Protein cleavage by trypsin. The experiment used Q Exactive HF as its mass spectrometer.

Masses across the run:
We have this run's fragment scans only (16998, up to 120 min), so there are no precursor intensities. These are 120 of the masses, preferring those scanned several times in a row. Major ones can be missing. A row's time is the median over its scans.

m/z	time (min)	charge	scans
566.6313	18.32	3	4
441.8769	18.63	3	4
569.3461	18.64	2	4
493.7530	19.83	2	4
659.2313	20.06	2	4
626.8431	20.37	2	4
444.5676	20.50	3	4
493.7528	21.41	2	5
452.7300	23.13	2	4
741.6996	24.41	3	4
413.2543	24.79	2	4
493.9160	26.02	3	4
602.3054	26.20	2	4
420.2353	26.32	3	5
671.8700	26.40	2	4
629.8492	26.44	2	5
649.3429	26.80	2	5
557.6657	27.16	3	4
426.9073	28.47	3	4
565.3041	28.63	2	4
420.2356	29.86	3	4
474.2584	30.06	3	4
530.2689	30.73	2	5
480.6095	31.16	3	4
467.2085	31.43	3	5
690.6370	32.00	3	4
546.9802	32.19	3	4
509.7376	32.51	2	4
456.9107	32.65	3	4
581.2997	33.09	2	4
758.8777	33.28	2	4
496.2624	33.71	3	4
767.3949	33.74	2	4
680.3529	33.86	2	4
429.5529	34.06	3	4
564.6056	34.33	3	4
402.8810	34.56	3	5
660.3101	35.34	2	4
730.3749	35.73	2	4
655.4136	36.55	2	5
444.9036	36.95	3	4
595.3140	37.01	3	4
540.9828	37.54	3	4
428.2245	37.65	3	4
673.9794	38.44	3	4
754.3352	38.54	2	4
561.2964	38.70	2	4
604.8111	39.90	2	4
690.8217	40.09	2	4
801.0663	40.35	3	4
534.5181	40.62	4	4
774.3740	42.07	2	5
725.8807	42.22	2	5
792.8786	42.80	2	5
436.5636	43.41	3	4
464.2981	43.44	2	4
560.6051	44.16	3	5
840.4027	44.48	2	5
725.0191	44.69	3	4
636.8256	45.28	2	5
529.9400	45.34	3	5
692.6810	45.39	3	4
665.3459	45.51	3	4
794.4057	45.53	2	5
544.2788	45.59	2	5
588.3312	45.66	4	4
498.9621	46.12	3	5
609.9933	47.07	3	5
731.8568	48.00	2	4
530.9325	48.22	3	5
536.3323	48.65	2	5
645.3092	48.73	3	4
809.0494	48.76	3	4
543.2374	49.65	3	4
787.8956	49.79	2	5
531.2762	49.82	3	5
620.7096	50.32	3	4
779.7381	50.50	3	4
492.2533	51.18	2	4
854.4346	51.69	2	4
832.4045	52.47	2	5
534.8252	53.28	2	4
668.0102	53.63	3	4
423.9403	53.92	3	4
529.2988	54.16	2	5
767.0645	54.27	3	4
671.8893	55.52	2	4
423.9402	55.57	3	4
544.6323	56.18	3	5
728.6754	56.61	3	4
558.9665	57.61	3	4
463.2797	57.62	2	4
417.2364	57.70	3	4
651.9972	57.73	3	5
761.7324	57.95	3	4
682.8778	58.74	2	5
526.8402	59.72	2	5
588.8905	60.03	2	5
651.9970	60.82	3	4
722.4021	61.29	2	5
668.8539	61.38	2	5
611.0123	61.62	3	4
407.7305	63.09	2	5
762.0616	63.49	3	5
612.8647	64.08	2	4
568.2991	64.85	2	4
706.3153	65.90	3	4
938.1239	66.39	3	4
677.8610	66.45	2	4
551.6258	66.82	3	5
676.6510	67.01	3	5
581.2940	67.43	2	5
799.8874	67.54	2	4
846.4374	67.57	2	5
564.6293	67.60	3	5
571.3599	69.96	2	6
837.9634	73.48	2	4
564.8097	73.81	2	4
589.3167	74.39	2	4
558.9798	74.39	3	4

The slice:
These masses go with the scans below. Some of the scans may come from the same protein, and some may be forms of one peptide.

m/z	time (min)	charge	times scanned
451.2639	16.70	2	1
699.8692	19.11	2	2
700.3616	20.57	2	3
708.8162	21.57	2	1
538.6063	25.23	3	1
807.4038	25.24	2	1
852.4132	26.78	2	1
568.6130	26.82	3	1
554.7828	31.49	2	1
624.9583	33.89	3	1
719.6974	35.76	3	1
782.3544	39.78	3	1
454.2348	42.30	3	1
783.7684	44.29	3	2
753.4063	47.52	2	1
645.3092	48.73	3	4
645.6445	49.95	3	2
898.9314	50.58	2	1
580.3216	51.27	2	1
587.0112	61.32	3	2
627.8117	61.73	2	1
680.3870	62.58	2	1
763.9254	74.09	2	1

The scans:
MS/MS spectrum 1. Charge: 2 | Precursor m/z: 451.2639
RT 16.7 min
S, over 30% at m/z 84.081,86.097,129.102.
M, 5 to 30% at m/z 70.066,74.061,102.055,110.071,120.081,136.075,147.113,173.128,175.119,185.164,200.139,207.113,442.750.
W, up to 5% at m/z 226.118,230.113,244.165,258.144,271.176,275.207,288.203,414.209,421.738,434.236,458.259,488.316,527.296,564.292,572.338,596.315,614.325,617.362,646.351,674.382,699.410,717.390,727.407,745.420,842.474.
Best match: RAGIQ[Deamidated]SLR
Match confidence: 85%
Competing matches: RAGQ[Deamidated]ISLR (confidence 5%)
The order of two neighbouring residues is in doubt.
Peak assignments (first sequence):
86.10 → imm. L/I
175.12 → y1
442.75 → parent-NH3++
614.33 → b6
745.42 → y7
699.41 → a7
674.38 → y6
596.32 → b6-H2O
617.36 → y5
527.30 → b5
727.41 → b7
271.18 → y2-NH3
288.20 → y2

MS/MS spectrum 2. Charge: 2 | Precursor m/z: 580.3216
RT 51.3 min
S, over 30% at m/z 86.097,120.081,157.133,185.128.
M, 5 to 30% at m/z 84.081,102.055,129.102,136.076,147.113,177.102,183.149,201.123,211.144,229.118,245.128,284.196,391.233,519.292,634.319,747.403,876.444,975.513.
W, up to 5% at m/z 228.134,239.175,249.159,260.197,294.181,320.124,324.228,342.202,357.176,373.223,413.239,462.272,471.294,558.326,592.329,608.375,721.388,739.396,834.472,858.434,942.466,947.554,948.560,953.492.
Best match: ALVELDGAPFK
Match confidence: 99%
Peak assignments:
86.10 → imm. L/I
157.13 → a2
185.13 → b2
120.08 → imm. F
391.23 → y3
129.10 → y1-H2O
147.11 → y1
201.12 → internal VE-CO
747.40 → y7
229.12 → internal VE
876.44 → y8
84.08 → imm. K-NH3
519.29 → y5
975.51 → y9
634.32 → y6
102.06 → imm. E
245.13 → internal PF
284.20 → b3
294.18 → y2
858.43 → y8-H2O
413.24 → b4
373.22 → y3-H2O
357.18 → internal LDGA
462.27 → y4
342.20 → internal LVE

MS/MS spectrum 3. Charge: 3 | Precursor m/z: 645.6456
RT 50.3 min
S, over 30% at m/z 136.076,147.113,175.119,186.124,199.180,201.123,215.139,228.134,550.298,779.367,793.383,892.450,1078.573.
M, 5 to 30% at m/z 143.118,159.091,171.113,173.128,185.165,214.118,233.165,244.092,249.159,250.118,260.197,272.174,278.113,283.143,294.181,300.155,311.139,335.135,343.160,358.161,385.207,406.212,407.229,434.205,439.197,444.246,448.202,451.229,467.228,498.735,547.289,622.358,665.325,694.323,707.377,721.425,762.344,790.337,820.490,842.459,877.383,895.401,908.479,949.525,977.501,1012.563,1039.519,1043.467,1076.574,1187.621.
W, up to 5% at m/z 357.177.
Best match: KSMNIM[Oxidation]SSFVNDLFER selected as M+1
Match confidence: 55%
Competing matches: KSM[Oxidation]NIMSSFVNDLFER selected as M+1 (confidence 25%)
Localization is not certain.
Peak assignments (first sequence):
175.12 → y1
892.45 → y7
793.38 → y6
448.20 → b8++
547.29 → y4-NH3
1039.52 → y8
451.23 → y3
439.20 → b8-H2O++
434.21 → y3-NH3
895.40 → b8
877.38 → b8-H2O

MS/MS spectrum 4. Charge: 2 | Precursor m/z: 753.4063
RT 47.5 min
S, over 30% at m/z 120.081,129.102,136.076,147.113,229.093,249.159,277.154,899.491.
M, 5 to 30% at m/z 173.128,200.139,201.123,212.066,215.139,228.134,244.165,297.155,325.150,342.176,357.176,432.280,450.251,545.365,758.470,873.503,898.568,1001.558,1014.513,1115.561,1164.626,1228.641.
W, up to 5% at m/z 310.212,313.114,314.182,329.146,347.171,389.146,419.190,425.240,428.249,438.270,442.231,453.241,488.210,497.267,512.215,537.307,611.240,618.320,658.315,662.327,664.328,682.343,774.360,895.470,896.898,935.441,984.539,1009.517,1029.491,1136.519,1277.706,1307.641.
Best match: NNIYQDNVLTLAK
Match confidence: 90%
Peak assignments:
136.08 → imm. Y
129.10 → y1-H2O
229.09 → b2
249.16 → internal IY-CO
147.11 → y1
277.15 → internal IY
342.18 → b3
201.12 → y2-NH3
228.13 → internal NI
200.14 → y2-H2O
1164.63 → y10
212.07 → b2-NH3
215.14 → internal LT
1001.56 → y9
325.15 → b3-NH3
432.28 → y4
545.37 → y5
873.50 → y8
758.47 → y7
984.54 → y9-NH3
314.18 → a3
1277.71 → y11
329.15 → internal DNV
488.21 → b4-NH3
442.23 → internal DNVL
428.25 → y8-H2O++

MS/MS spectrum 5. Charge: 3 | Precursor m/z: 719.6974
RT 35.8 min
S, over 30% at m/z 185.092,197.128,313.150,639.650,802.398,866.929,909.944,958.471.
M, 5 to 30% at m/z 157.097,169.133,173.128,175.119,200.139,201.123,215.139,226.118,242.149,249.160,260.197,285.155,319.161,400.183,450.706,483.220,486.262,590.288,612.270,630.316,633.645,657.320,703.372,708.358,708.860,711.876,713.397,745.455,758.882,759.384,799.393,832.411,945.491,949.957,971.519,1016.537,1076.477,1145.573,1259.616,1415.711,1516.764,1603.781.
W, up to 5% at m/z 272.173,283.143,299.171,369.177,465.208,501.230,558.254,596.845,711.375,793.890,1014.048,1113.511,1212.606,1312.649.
Best match: AAVPSGASTGVNEALELRDGDK
Match confidence: 75%
Peak assignments:
958.47 → y19++
909.94 → y18++
185.09 → internal PS
313.15 → internal PSGA
197.13 → internal VP
802.40 → y15++
242.15 → b3
319.16 → y3
1259.62 → y11
703.37 → y6
832.41 → y7
157.10 → internal GV
949.96 → y19-NH3++
1016.54 → y9
759.38 → y14++ iso1
945.49 → y8
1415.71 → y13
758.88 → y14++
708.86 → y13++ iso1
590.29 → y5
630.32 → y11++
400.18 → internal GVNE
799.39 → b10
1603.78 → y15
169.13 → internal VP-CO
1516.76 → y14
708.36 → y13++
1145.57 → y10
793.89 → y15-NH3++
501.23 → internal PSGAST

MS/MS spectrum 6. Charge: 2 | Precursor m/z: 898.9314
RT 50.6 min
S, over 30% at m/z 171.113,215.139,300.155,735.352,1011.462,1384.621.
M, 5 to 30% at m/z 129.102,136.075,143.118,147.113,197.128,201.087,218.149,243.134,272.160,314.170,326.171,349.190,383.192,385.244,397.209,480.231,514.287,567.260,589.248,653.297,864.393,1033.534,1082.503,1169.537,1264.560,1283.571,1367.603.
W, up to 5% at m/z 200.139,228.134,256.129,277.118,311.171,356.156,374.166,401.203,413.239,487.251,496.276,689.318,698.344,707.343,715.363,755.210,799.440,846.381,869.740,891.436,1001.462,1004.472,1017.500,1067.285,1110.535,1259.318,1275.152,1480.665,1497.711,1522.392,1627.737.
Best match: VAEITNSAFEPASMMAK
Match confidence: 99%
Peak assignments:
300.16 → b3
735.35 → y7
171.11 → b2
1384.62 → y13
1011.46 → y9
215.14 → internal IT
143.12 → a2
1283.57 → y12
1082.50 → y10
1169.54 → y11
129.10 → y1-H2O
147.11 → y1
864.39 → y8
197.13 → internal IT-H2O
218.15 → y2
201.09 → internal AE
567.26 → y5
385.24 → a4
349.19 → y3
480.23 → y4
272.16 → a3
243.13 → internal EI
1367.60 → y13-NH3
589.25 → internal PASMMA
314.17 → internal AEI
514.29 → b5
200.14 → y2-H2O
256.13 → internal PAS
846.38 → y8-H2O
277.12 → internal FE
715.36 → b7
413.24 → b4
1497.71 → y14
374.17 → internal TNSA
496.28 → b5-H2O

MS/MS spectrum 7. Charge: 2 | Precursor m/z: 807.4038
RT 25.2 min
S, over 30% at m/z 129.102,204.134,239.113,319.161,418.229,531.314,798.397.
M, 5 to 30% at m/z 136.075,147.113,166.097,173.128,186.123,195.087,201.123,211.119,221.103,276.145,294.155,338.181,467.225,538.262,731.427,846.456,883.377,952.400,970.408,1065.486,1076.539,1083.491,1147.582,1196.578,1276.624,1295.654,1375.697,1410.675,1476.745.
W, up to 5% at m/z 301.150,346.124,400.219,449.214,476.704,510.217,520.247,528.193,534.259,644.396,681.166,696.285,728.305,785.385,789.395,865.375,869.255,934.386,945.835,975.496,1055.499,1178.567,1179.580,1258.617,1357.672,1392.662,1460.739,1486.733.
Best match: HTVEATEDSIIVDGK
Match confidence: 99%
Peak assignments:
239.11 → b2
204.13 → y2
319.16 → y3
798.40 → parent-H2O++
418.23 → y4
129.10 → y1-H2O
531.31 → y5
1375.70 → y13
1276.62 → y12
1065.49 → b10-H2O
952.40 → b9-H2O
1083.49 → b10
467.23 → b4
1196.58 → b11
211.12 → a2
147.11 → y1
970.41 → b9
1147.58 → y11
1076.54 → y10
338.18 → b3
731.43 → y7
1476.75 → y14
221.10 → b2-H2O
173.13 → internal TV-CO
201.12 → internal TV
186.12 → y2-H2O
1295.65 → b12
538.26 → b5
883.38 → b8
1410.68 → b13
846.46 → y8
476.70 → b9-H2O++
301.15 → y3-H2O
1179.58 → b11-H2O iso1
449.21 → b4-H2O
975.50 → y9
1178.57 → b11-H2O
1357.67 → y13-H2O
1392.66 → b13-H2O
1258.62 → y12-H2O
400.22 → y4-H2O
1055.50 → a10
644.40 → y6
346.12 → internal TED
865.38 → b8-H2O
520.25 → b5-H2O

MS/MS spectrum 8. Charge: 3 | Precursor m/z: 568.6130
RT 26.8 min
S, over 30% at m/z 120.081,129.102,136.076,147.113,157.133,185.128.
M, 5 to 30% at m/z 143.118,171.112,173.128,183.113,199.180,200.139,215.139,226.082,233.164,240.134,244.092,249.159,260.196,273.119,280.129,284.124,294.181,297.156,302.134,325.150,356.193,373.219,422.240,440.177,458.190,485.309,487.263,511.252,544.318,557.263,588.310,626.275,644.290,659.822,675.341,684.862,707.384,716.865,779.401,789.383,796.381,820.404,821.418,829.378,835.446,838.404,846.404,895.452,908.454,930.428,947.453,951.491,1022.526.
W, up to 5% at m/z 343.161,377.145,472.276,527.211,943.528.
Best match: ENVDVSITGNSTNPTR
Match confidence: 99%
Peak assignments:
373.22 → y3
846.40 → y8
947.45 → y9
487.26 → y4
588.31 → y5
244.09 → b2
440.18 → b4-H2O
675.34 → y6
226.08 → b2-H2O
325.15 → b3-H2O
789.38 → y7
930.43 → y9-NH3
829.38 → y8-NH3
626.28 → b6-H2O
356.19 → y3-NH3
284.12 → internal DVS-H2O
644.29 → b6
273.12 → internal TGN
458.19 → b4
302.13 → internal DVS
343.16 → b3

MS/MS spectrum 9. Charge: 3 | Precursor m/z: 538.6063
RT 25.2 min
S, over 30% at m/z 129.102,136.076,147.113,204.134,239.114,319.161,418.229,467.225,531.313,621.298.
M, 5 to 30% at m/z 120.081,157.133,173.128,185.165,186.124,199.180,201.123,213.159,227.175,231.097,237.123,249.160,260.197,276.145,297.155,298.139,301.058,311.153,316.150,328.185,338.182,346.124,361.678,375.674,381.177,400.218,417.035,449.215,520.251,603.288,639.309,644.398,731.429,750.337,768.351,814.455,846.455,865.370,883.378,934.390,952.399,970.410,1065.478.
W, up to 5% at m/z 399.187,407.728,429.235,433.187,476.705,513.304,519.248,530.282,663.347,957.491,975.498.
Same neutral mass as scan 7, at another charge and at about the same time. The peaks in common include scan 7's y2, y3, y4, y5, y6, y7, y8 and y9.
Best match: HTVEATEDSIIVDGK
Match confidence: 99%
Peak assignments:
531.31 → y5
129.10 → y1-H2O
204.13 → y2
319.16 → y3
418.23 → y4
621.30 → b6-H2O
467.23 → b4
147.11 → y1
239.11 → b2
201.12 → internal TV
173.13 → internal TV-CO
846.46 → y8
952.40 → b9-H2O
644.40 → y6
639.31 → b6
731.43 → y7
199.18 → internal II-CO
970.41 → b9
311.15 → b6-H2O++
186.12 → y2-H2O
185.17 → internal IV-CO
338.18 → b3
883.38 → b8
375.67 → b7-H2O++
227.18 → internal II
213.16 → internal IV
298.14 → internal DSI-H2O
316.15 → internal DSI
520.25 → b5-H2O
768.35 → b7
231.10 → internal TE
449.22 → b4-H2O
750.34 → b7-H2O
1065.48 → b10-H2O
328.19 → internal IVD
400.22 → y4-H2O
865.37 → b8-H2O
346.12 → internal TED
433.19 → b8-H2O++
975.50 → y9
476.71 → b9-H2O++
429.24 → internal DSII
957.49 → y9-H2O
513.30 → y5-H2O

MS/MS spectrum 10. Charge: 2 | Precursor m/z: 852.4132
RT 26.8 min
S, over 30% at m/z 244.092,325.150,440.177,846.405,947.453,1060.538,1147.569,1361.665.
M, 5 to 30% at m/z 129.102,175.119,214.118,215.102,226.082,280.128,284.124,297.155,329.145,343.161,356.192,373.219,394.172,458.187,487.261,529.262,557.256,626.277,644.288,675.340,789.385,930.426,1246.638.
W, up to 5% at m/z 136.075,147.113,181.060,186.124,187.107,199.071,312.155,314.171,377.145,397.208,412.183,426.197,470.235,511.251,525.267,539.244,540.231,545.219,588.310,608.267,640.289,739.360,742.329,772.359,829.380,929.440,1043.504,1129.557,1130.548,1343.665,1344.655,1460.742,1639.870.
The same neutral mass as scan 8, at another charge and at about the same time. Recurring here: that scan's b6, y3, y4, y5, y6, y7, y8 and y9.
Best match: ENVDVSITGNSTNPTR
Match confidence: 99%
Peak assignments:
1147.57 → y11
947.45 → y9
244.09 → b2
846.41 → y8
440.18 → b4-H2O
1361.67 → y13
1060.54 → y10
325.15 → b3-H2O
458.19 → b4
226.08 → b2-H2O
1246.64 → y12
373.22 → y3
343.16 → b3
557.26 → b5
675.34 → y6
329.15 → internal NVD
215.10 → internal VD
487.26 → y4
175.12 → y1
930.43 → y9-NH3
529.26 → a5
626.28 → b6-H2O
789.39 → y7
356.19 → y3-NH3
644.29 → b6
214.12 → internal NV
1130.55 → y11-NH3
187.11 → internal VS
1129.56 → y11-H2O
1460.74 → y14
540.23 → b5-NH3
186.12 → internal NV-CO
929.44 → y9-H2O
539.24 → b5-H2O
314.17 → internal VDV
470.24 → y4-NH3
1343.67 → y13-H2O
588.31 → y5
829.38 → y8-NH3
739.36 → b7-H2O
1043.50 → y10-NH3
772.36 → y7-NH3

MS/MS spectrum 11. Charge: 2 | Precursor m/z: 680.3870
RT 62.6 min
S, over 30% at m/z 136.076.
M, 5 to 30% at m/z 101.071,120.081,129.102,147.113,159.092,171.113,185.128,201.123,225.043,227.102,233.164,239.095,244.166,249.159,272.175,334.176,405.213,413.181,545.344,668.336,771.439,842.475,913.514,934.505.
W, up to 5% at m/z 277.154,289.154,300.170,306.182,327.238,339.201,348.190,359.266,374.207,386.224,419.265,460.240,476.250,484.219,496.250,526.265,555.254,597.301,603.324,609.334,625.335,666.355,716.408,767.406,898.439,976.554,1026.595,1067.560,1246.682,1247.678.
Best match: IGYIAAPEWIVK
Match confidence: 99%
Peak assignments:
136.08 → imm. Y
334.18 → b3
249.16 → internal YI-CO
913.51 → y8
129.10 → y1-H2O
771.44 → y6
147.11 → y1
171.11 → b2
159.09 → imm. W
842.48 → y7
413.18 → internal PEW
227.10 → internal PE
405.21 → internal GYIA
185.13 → internal IA
272.18 → internal WI-CO
545.34 → y4
526.27 → internal PEWI
277.15 → internal YI
1026.60 → y9
300.17 → internal WI
484.22 → internal APEW
625.34 → internal PEWIV
359.27 → y3
306.18 → a3
1247.68 → y11 iso1
1246.68 → y11
386.22 → y6++
348.19 → internal YIA

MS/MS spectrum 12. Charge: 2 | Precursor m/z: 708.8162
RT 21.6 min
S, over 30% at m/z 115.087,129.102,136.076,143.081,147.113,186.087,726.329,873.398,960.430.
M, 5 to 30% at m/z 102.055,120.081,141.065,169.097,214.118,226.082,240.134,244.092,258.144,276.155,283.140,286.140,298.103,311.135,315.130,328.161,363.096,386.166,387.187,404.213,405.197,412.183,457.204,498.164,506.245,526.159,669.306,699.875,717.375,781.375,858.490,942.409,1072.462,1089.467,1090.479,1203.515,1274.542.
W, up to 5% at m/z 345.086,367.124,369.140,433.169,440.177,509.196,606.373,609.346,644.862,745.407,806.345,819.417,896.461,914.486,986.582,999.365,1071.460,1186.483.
Best match: AAANESFGYTEEK
Match confidence: 99%
Peak assignments:
143.08 → b2
129.10 → y1-H2O
115.09 → a2
960.43 → y8
726.33 → y6
147.11 → y1
873.40 → y7
186.09 → internal AN
136.08 → imm. Y
506.25 → y4
276.16 → y2
244.09 → internal NE
258.14 → y2-H2O
120.08 → imm. F
214.12 → b3
387.19 → y3-H2O
1090.48 → y9 iso1
1089.47 → y9
1203.52 → y10
226.08 → internal NE-H2O
102.06 → imm. E
405.20 → y3
315.13 → internal ANE
311.14 → b4-NH3
457.20 → b5
386.17 → internal AANE
328.16 → b4
669.31 → y5
1274.54 → y11
1071.46 → y9-H2O
1186.48 → y10-NH3
440.18 → b5-NH3

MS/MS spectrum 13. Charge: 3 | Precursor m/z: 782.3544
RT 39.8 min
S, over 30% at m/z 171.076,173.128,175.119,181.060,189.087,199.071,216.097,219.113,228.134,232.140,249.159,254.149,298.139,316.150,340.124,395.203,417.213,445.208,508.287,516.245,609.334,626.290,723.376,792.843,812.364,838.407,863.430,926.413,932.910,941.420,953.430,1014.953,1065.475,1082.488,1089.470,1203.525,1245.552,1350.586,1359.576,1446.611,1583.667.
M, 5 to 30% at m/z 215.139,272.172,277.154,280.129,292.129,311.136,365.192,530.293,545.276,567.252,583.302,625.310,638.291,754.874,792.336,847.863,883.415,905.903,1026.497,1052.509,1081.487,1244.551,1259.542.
Best match: ESVFAVQHSDYQDDNTLYGR selected as M+1
Match confidence: 99%
Peak assignments:
298.14 → b3-H2O
199.07 → b2-H2O
953.43 → y8
216.10 → internal NT
445.21 → b4-H2O
723.38 → y6
175.12 → y1
395.20 → y3
508.29 → y4
232.14 → y2
838.41 → y7
1014.95 → y17++
228.13 → internal VQ
1082.49 → b10-H2O
189.09 → a2
1446.61 → y12
1359.58 → y11
792.84 → y13++ iso1
219.11 → internal FA
941.42 → y16++
609.33 → y5
1583.67 → y13
316.15 → b3
932.91 → y16-NH3++
1245.55 → b11-H2O
249.16 → internal LY-CO
516.25 → b5-H2O
340.12 → internal HSD
215.14 → internal TL
792.34 → y13++
1081.49 → y9
905.90 → y15++
277.15 → internal LY
1244.55 → y10
292.13 → internal YQ
365.19 → internal VQH

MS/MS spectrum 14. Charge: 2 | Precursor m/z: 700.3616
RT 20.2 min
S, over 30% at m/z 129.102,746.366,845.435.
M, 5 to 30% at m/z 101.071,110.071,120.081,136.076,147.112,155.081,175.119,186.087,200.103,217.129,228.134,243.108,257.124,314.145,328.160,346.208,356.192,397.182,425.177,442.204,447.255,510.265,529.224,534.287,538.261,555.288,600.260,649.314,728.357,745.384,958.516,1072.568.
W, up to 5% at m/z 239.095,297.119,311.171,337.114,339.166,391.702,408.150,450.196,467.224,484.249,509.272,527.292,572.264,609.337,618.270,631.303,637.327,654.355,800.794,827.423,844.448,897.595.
Best match: AGAQNIVPN[Deamidated]STGAAK
Match confidence: 99%
Peak assignments:
746.37 → y8
129.10 → y1-H2O
845.44 → y9
200.10 → b3
534.29 → y6
649.31 → y7
425.18 → b5-NH3
101.07 → a2
147.11 → y1
555.29 → b6
538.26 → b6-NH3
228.13 → internal NI
328.16 → b4
243.11 → internal QN
728.36 → y8-H2O
442.20 → b5
958.52 → y10
1072.57 → y11
447.26 → y5
257.12 → internal GAQ
356.19 → internal QNI
529.22 → internal PN[Deamidated]STGA
346.21 → y4
314.15 → internal AQN
827.42 → y9-H2O
654.36 → b7
637.33 → b7-NH3
527.29 → a6
631.30 → y7-H2O

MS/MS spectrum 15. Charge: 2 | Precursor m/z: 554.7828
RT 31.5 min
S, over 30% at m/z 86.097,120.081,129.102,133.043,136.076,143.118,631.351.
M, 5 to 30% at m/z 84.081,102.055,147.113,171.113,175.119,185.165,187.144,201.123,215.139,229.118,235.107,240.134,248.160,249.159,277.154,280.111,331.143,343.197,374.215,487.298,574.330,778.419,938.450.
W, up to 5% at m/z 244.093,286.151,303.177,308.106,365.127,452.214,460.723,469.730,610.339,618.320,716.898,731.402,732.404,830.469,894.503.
Best match: AVC[Carbamidomethyl]FGSLAQR
Match confidence: 99%
Peak assignments:
86.10 → imm. L/I
143.12 → a2
133.04 → imm. C(cam)
631.35 → y6
120.08 → imm. F
778.42 → y7
280.11 → internal C[Carbamidomethyl]F-CO
938.45 → y8
171.11 → b2
201.12 → internal SL
175.12 → y1
331.14 → b3
374.22 → y3
574.33 → y5
487.30 → y4
308.11 → internal C[Carbamidomethyl]F
469.73 → y8++
365.13 → internal C[Carbamidomethyl]FG
460.72 → y8-H2O++
303.18 → y2
286.15 → y2-NH3

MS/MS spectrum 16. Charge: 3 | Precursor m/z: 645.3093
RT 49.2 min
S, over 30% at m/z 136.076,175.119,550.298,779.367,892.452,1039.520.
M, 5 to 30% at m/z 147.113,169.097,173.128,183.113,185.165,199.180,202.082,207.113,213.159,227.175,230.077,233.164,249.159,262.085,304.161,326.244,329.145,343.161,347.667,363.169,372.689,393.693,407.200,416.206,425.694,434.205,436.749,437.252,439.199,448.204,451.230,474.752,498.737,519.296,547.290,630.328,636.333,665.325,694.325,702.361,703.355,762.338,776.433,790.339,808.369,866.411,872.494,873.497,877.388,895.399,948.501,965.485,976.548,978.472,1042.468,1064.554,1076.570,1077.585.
Best match: KSM[Oxidation]NIMSSFVNDLFER
Match confidence: 65%
Competing matches: KSMNIM[Oxidation]SSFVNDLFER (confidence 25%)
Localization is not certain.
Peak assignments (first sequence):
892.45 → y7
1039.52 → y8
175.12 → y1
451.23 → y3
547.29 → y4-NH3
439.20 → b8-H2O++
448.20 → b8++
1042.47 → b9
434.21 → y3-NH3
895.40 → b8
877.39 → b8-H2O
978.47 → b9-CH4SO
343.16 → internal NDL
304.16 → y2
329.15 → internal VND
808.37 → b7
363.17 → b3

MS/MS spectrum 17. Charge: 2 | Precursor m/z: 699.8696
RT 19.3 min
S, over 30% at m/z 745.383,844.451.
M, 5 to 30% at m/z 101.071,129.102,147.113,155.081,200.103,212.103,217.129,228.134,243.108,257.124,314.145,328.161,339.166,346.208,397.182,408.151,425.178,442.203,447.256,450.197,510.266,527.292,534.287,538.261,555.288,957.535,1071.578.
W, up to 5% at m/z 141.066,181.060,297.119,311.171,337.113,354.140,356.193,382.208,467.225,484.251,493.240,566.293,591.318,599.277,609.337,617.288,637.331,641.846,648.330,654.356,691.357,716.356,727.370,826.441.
Relative to scan 14, the neutral mass is about 0.98 Da lighter. Recurring here: that scan's b4, b5, b6, b7, y1, y4, y5 and y6. Moved by the same mass: that scan's y7 to 648.33, y8 to 745.38, y9 to 844.45, y10 to 957.54, y11 to 1071.58.
Best match: AGAQNIVPNSTGAAK
Match confidence: 99%
Peak assignments:
745.38 → y8
844.45 → y9
200.10 → b3
425.18 → b5-NH3
101.07 → a2
1071.58 → y11
538.26 → b6-NH3
129.10 → y1-H2O
555.29 → b6
957.54 → y10
243.11 → internal QN
328.16 → b4
228.13 → internal NI
147.11 → y1
314.15 → internal AQN
346.21 → y4
442.20 → b5
257.12 → internal GAQ
447.26 → y5
534.29 → y6
212.10 → internal PN
527.29 → y11-H2O++
356.19 → internal QNI
648.33 → y7
311.17 → internal VPN
727.37 → y8-H2O
637.33 → b7-NH3
654.36 → b7
826.44 → y9-H2O
591.32 → y12-H2O++
691.36 → parent-NH3++

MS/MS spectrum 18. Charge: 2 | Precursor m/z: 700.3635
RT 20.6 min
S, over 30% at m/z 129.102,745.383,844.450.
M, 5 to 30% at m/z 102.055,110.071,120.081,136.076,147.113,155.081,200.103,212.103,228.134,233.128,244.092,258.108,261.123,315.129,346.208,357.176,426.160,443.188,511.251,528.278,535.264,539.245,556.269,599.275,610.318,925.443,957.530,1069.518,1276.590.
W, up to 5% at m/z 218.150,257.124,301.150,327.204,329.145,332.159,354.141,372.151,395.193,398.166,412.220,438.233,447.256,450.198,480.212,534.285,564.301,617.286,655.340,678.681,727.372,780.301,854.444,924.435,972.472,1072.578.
Same precursor as scan 14 and at about the same time. A modification may sit on another residue here, which would move the fragments between the two sites. Recurring here: that scan's b3, y1, y4, y5 and y6.
Best match: AGAQ[Deamidated]NIVPNSTGAAK
Match confidence: 95%
Peak assignments:
745.38 → y8
129.10 → y1-H2O
844.45 → y9
147.11 → y1
426.16 → b5-NH3
200.10 → b3
539.25 → b6-NH3
556.27 → b6
244.09 → internal Q[Deamidated]N
228.13 → internal NI
346.21 → y4
315.13 → internal AQ[Deamidated]N
957.53 → y10
258.11 → internal GAQ[Deamidated]
212.10 → internal PN
357.18 → internal Q[Deamidated]NI
443.19 → b5
528.28 → a6
218.15 → y2
329.15 → b4
301.15 → a4
727.37 → y8-H2O
447.26 → y5
534.29 → y6
655.34 → b7
327.20 → internal NIV
372.15 → internal GAQ[Deamidated]N

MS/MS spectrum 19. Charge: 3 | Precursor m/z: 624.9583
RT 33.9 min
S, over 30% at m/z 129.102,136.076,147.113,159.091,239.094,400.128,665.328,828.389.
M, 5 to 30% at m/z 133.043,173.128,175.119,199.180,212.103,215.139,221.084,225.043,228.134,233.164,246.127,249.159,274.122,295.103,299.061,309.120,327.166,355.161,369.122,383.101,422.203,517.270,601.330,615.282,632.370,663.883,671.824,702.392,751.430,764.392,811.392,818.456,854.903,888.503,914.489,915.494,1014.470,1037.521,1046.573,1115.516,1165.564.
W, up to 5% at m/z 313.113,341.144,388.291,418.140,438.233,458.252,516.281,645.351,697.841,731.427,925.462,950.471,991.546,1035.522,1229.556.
Best match: EQC[Carbamidomethyl]IINTWYGGEM[Oxidation]KK
Match confidence: 99%
Peak assignments:
129.10 → y1-H2O
136.08 → imm. Y
159.09 → imm. W
147.11 → y1
400.13 → b3-H2O
828.39 → y7
665.33 → y6
133.04 → imm. C(cam)
764.39 → y7-CH4SO
1014.47 → y8
671.82 → y11++
615.28 → y10++
601.33 → y6-CH4SO
1115.52 → y9
1165.56 → y10-CH4SO
950.47 → y8-CH4SO
1229.56 → y10
418.14 → b3
Probable second peptide in the scan: ESGVVLDKDLSVEDLKK (3+), giving y3 388.29, y6 731.43, y7 818.46, y9 1046.57

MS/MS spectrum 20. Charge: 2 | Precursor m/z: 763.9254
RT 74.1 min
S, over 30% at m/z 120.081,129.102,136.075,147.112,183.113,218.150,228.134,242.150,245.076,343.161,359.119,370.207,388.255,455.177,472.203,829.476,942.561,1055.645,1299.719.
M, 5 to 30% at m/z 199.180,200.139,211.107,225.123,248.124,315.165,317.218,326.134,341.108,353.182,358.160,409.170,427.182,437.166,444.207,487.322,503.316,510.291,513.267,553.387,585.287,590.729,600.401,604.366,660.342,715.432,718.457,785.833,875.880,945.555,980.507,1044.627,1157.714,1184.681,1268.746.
Best match: NIDELNFLKHRK
Match confidence: 80%
Peak assignments:
942.56 → y7
472.20 → b4
120.08 → imm. F
343.16 → b3
228.13 → b2
245.08 → internal DE
147.11 → y1
129.10 → y1-H2O
1299.72 → y10
455.18 → b4-NH3
1055.65 → y8
211.11 → b2-NH3
200.14 → a2
326.13 → b3-NH3
585.29 → b5
358.16 → internal IDE
1184.68 → y9
315.17 → a3
444.21 → a4

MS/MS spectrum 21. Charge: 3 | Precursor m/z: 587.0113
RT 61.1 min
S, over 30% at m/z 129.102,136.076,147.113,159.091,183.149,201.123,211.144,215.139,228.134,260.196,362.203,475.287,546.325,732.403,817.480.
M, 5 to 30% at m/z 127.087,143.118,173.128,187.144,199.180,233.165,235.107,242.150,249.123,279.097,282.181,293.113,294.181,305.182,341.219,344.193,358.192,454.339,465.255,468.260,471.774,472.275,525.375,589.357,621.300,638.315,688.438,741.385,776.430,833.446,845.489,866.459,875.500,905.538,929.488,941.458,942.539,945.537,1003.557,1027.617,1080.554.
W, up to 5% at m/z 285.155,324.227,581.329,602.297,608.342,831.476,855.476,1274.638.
Best match: KIVIAYEPIWAIGTGK
Match confidence: 99%
Peak assignments:
129.10 → y1-H2O
136.08 → imm. Y
732.40 → y7
183.15 → internal PI-CO
817.48 → b7
159.09 → imm. W
546.33 → y6
475.29 → y5
147.11 → y1
362.20 → y4
211.14 → internal PI
525.38 → b5
358.19 → y7-NH3++
942.54 → y9
688.44 → b6
1027.62 → b9
235.11 → internal AY
305.18 → y3
242.15 → internal AIG
344.19 → y4-H2O
454.34 → b4
471.77 → y9++
845.49 → y8
468.26 → internal PIWA
293.11 → internal YE
324.23 → b3-NH3
581.33 → parent-NH3+++

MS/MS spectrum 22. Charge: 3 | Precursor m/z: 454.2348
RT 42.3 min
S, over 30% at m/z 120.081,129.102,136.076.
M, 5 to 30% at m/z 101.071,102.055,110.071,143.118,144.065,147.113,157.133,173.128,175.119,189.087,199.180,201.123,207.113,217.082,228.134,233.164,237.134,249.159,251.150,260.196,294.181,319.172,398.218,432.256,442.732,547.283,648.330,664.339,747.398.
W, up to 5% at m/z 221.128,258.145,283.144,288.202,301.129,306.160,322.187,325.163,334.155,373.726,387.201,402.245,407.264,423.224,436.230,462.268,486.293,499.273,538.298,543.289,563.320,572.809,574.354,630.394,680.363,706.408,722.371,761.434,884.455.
Best match: DTFIHVTDLSGR
Match confidence: 99%
Peak assignments:
120.08 → imm. F
110.07 → imm. H
189.09 → a2
175.12 → y1
648.33 → y6
442.73 → y8++
747.40 → y7
217.08 → b2
432.26 → y4
319.17 → y3
547.28 → y5
398.22 → internal FIH
258.15 → internal LSG
499.27 → y9++
884.46 → y8
572.81 → y10++

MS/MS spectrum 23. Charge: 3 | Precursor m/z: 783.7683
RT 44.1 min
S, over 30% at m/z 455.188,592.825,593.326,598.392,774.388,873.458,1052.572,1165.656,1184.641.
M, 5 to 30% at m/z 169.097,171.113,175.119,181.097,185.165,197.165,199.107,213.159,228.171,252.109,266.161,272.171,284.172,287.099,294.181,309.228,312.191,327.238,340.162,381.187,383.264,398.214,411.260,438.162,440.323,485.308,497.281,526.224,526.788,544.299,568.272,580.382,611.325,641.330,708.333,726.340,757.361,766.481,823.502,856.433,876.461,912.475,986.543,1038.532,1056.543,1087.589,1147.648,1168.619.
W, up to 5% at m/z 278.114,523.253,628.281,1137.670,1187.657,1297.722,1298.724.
Best match: KVVISAPAGNDLPTIVYNVNHK
Match confidence: 99%
Peak assignments:
1184.64 → y10
1052.57 → b11
455.19 → internal PAGND
598.39 → b6
774.39 → y6
873.46 → y7
1165.66 → b12
593.33 → y10++ iso1
592.83 → y10++
440.32 → b4
199.11 → internal PT
1087.59 → y9
181.10 → internal PT-H2O
986.54 → y8
611.33 → y5
398.21 → y3
327.24 → b3
294.18 → internal LPT-H2O
171.11 → internal PT-CO
284.17 → y2
312.19 → internal LPT
876.46 → y16++
340.16 → internal PAGN
411.26 → internal PTIV
526.79 → b11++
766.48 → b8
823.50 → b9
497.28 → y4
568.27 → internal PAGNDL
287.10 → internal GND
213.16 → internal VI
185.17 → internal VI-CO
228.17 → b2
309.23 → b3-H2O
252.11 → internal NH
757.36 → y6-NH3
381.19 → y3-NH3
580.38 → b6-H2O
266.16 → y2-H2O
169.10 → internal AP
1147.65 → b12-H2O
856.43 → y7-NH3
544.30 → y9++
1298.72 → y11 iso1
1297.72 → y11
278.11 → internal YN

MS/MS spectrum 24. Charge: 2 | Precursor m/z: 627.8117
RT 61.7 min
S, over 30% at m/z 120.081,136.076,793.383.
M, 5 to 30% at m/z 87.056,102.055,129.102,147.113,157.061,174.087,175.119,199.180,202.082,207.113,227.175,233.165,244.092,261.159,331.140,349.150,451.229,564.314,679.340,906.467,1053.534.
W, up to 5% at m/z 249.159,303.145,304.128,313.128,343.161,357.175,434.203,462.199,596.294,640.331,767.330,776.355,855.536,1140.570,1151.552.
Best match: NSFINDIFER
Match confidence: 99%
Peak assignments:
120.08 → imm. F
793.38 → y6
906.47 → y7
175.12 → y1
174.09 → a2
349.15 → b3
233.17 → internal FI-CO
202.08 → b2
87.06 → a1
564.31 → y4
1053.53 → y8
102.06 → imm. E
451.23 → y3
331.14 → b3-H2O
261.16 → internal FI
679.34 → y5
343.16 → internal IND
434.20 → y3-NH3
776.36 → y6-NH3
1140.57 → y9

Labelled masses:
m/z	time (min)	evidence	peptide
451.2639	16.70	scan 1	RAGIQ[Deamidated]SLR
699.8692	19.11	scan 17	AGAQNIVPNSTGAAK
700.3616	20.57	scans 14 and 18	AGAQNIVPN[Deamidated]STGAAK
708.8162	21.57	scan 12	AAANESFGYTEEK
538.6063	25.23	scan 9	HTVEATEDSIIVDGK
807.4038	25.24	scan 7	HTVEATEDSIIVDGK
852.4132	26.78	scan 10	ENVDVSITGNSTNPTR
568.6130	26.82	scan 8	ENVDVSITGNSTNPTR
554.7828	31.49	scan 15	AVC[Carbamidomethyl]FGSLAQR
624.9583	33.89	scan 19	EQC[Carbamidomethyl]IINTWYGGEM[Oxidation]KK
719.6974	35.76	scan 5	AAVPSGASTGVNEALELRDGDK (uncertain)
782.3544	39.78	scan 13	ESVFAVQHSDYQDDNTLYGR selected as M+1
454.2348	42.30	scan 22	DTFIHVTDLSGR
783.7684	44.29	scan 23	KVVISAPAGNDLPTIVYNVNHK
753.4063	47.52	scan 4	NNIYQDNVLTLAK
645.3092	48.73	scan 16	KSM[Oxidation]NIMSSFVNDLFER (site uncertain)
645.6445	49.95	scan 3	KSMNIM[Oxidation]SSFVNDLFER selected as M+1 (uncertain)
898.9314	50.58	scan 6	VAEITNSAFEPASMMAK
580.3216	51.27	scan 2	ALVELDGAPFK
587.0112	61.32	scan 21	KIVIAYEPIWAIGTGK
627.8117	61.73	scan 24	NSFINDIFER
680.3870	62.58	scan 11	IGYIAAPEWIVK
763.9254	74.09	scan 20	NIDELNFLKHRK (uncertain)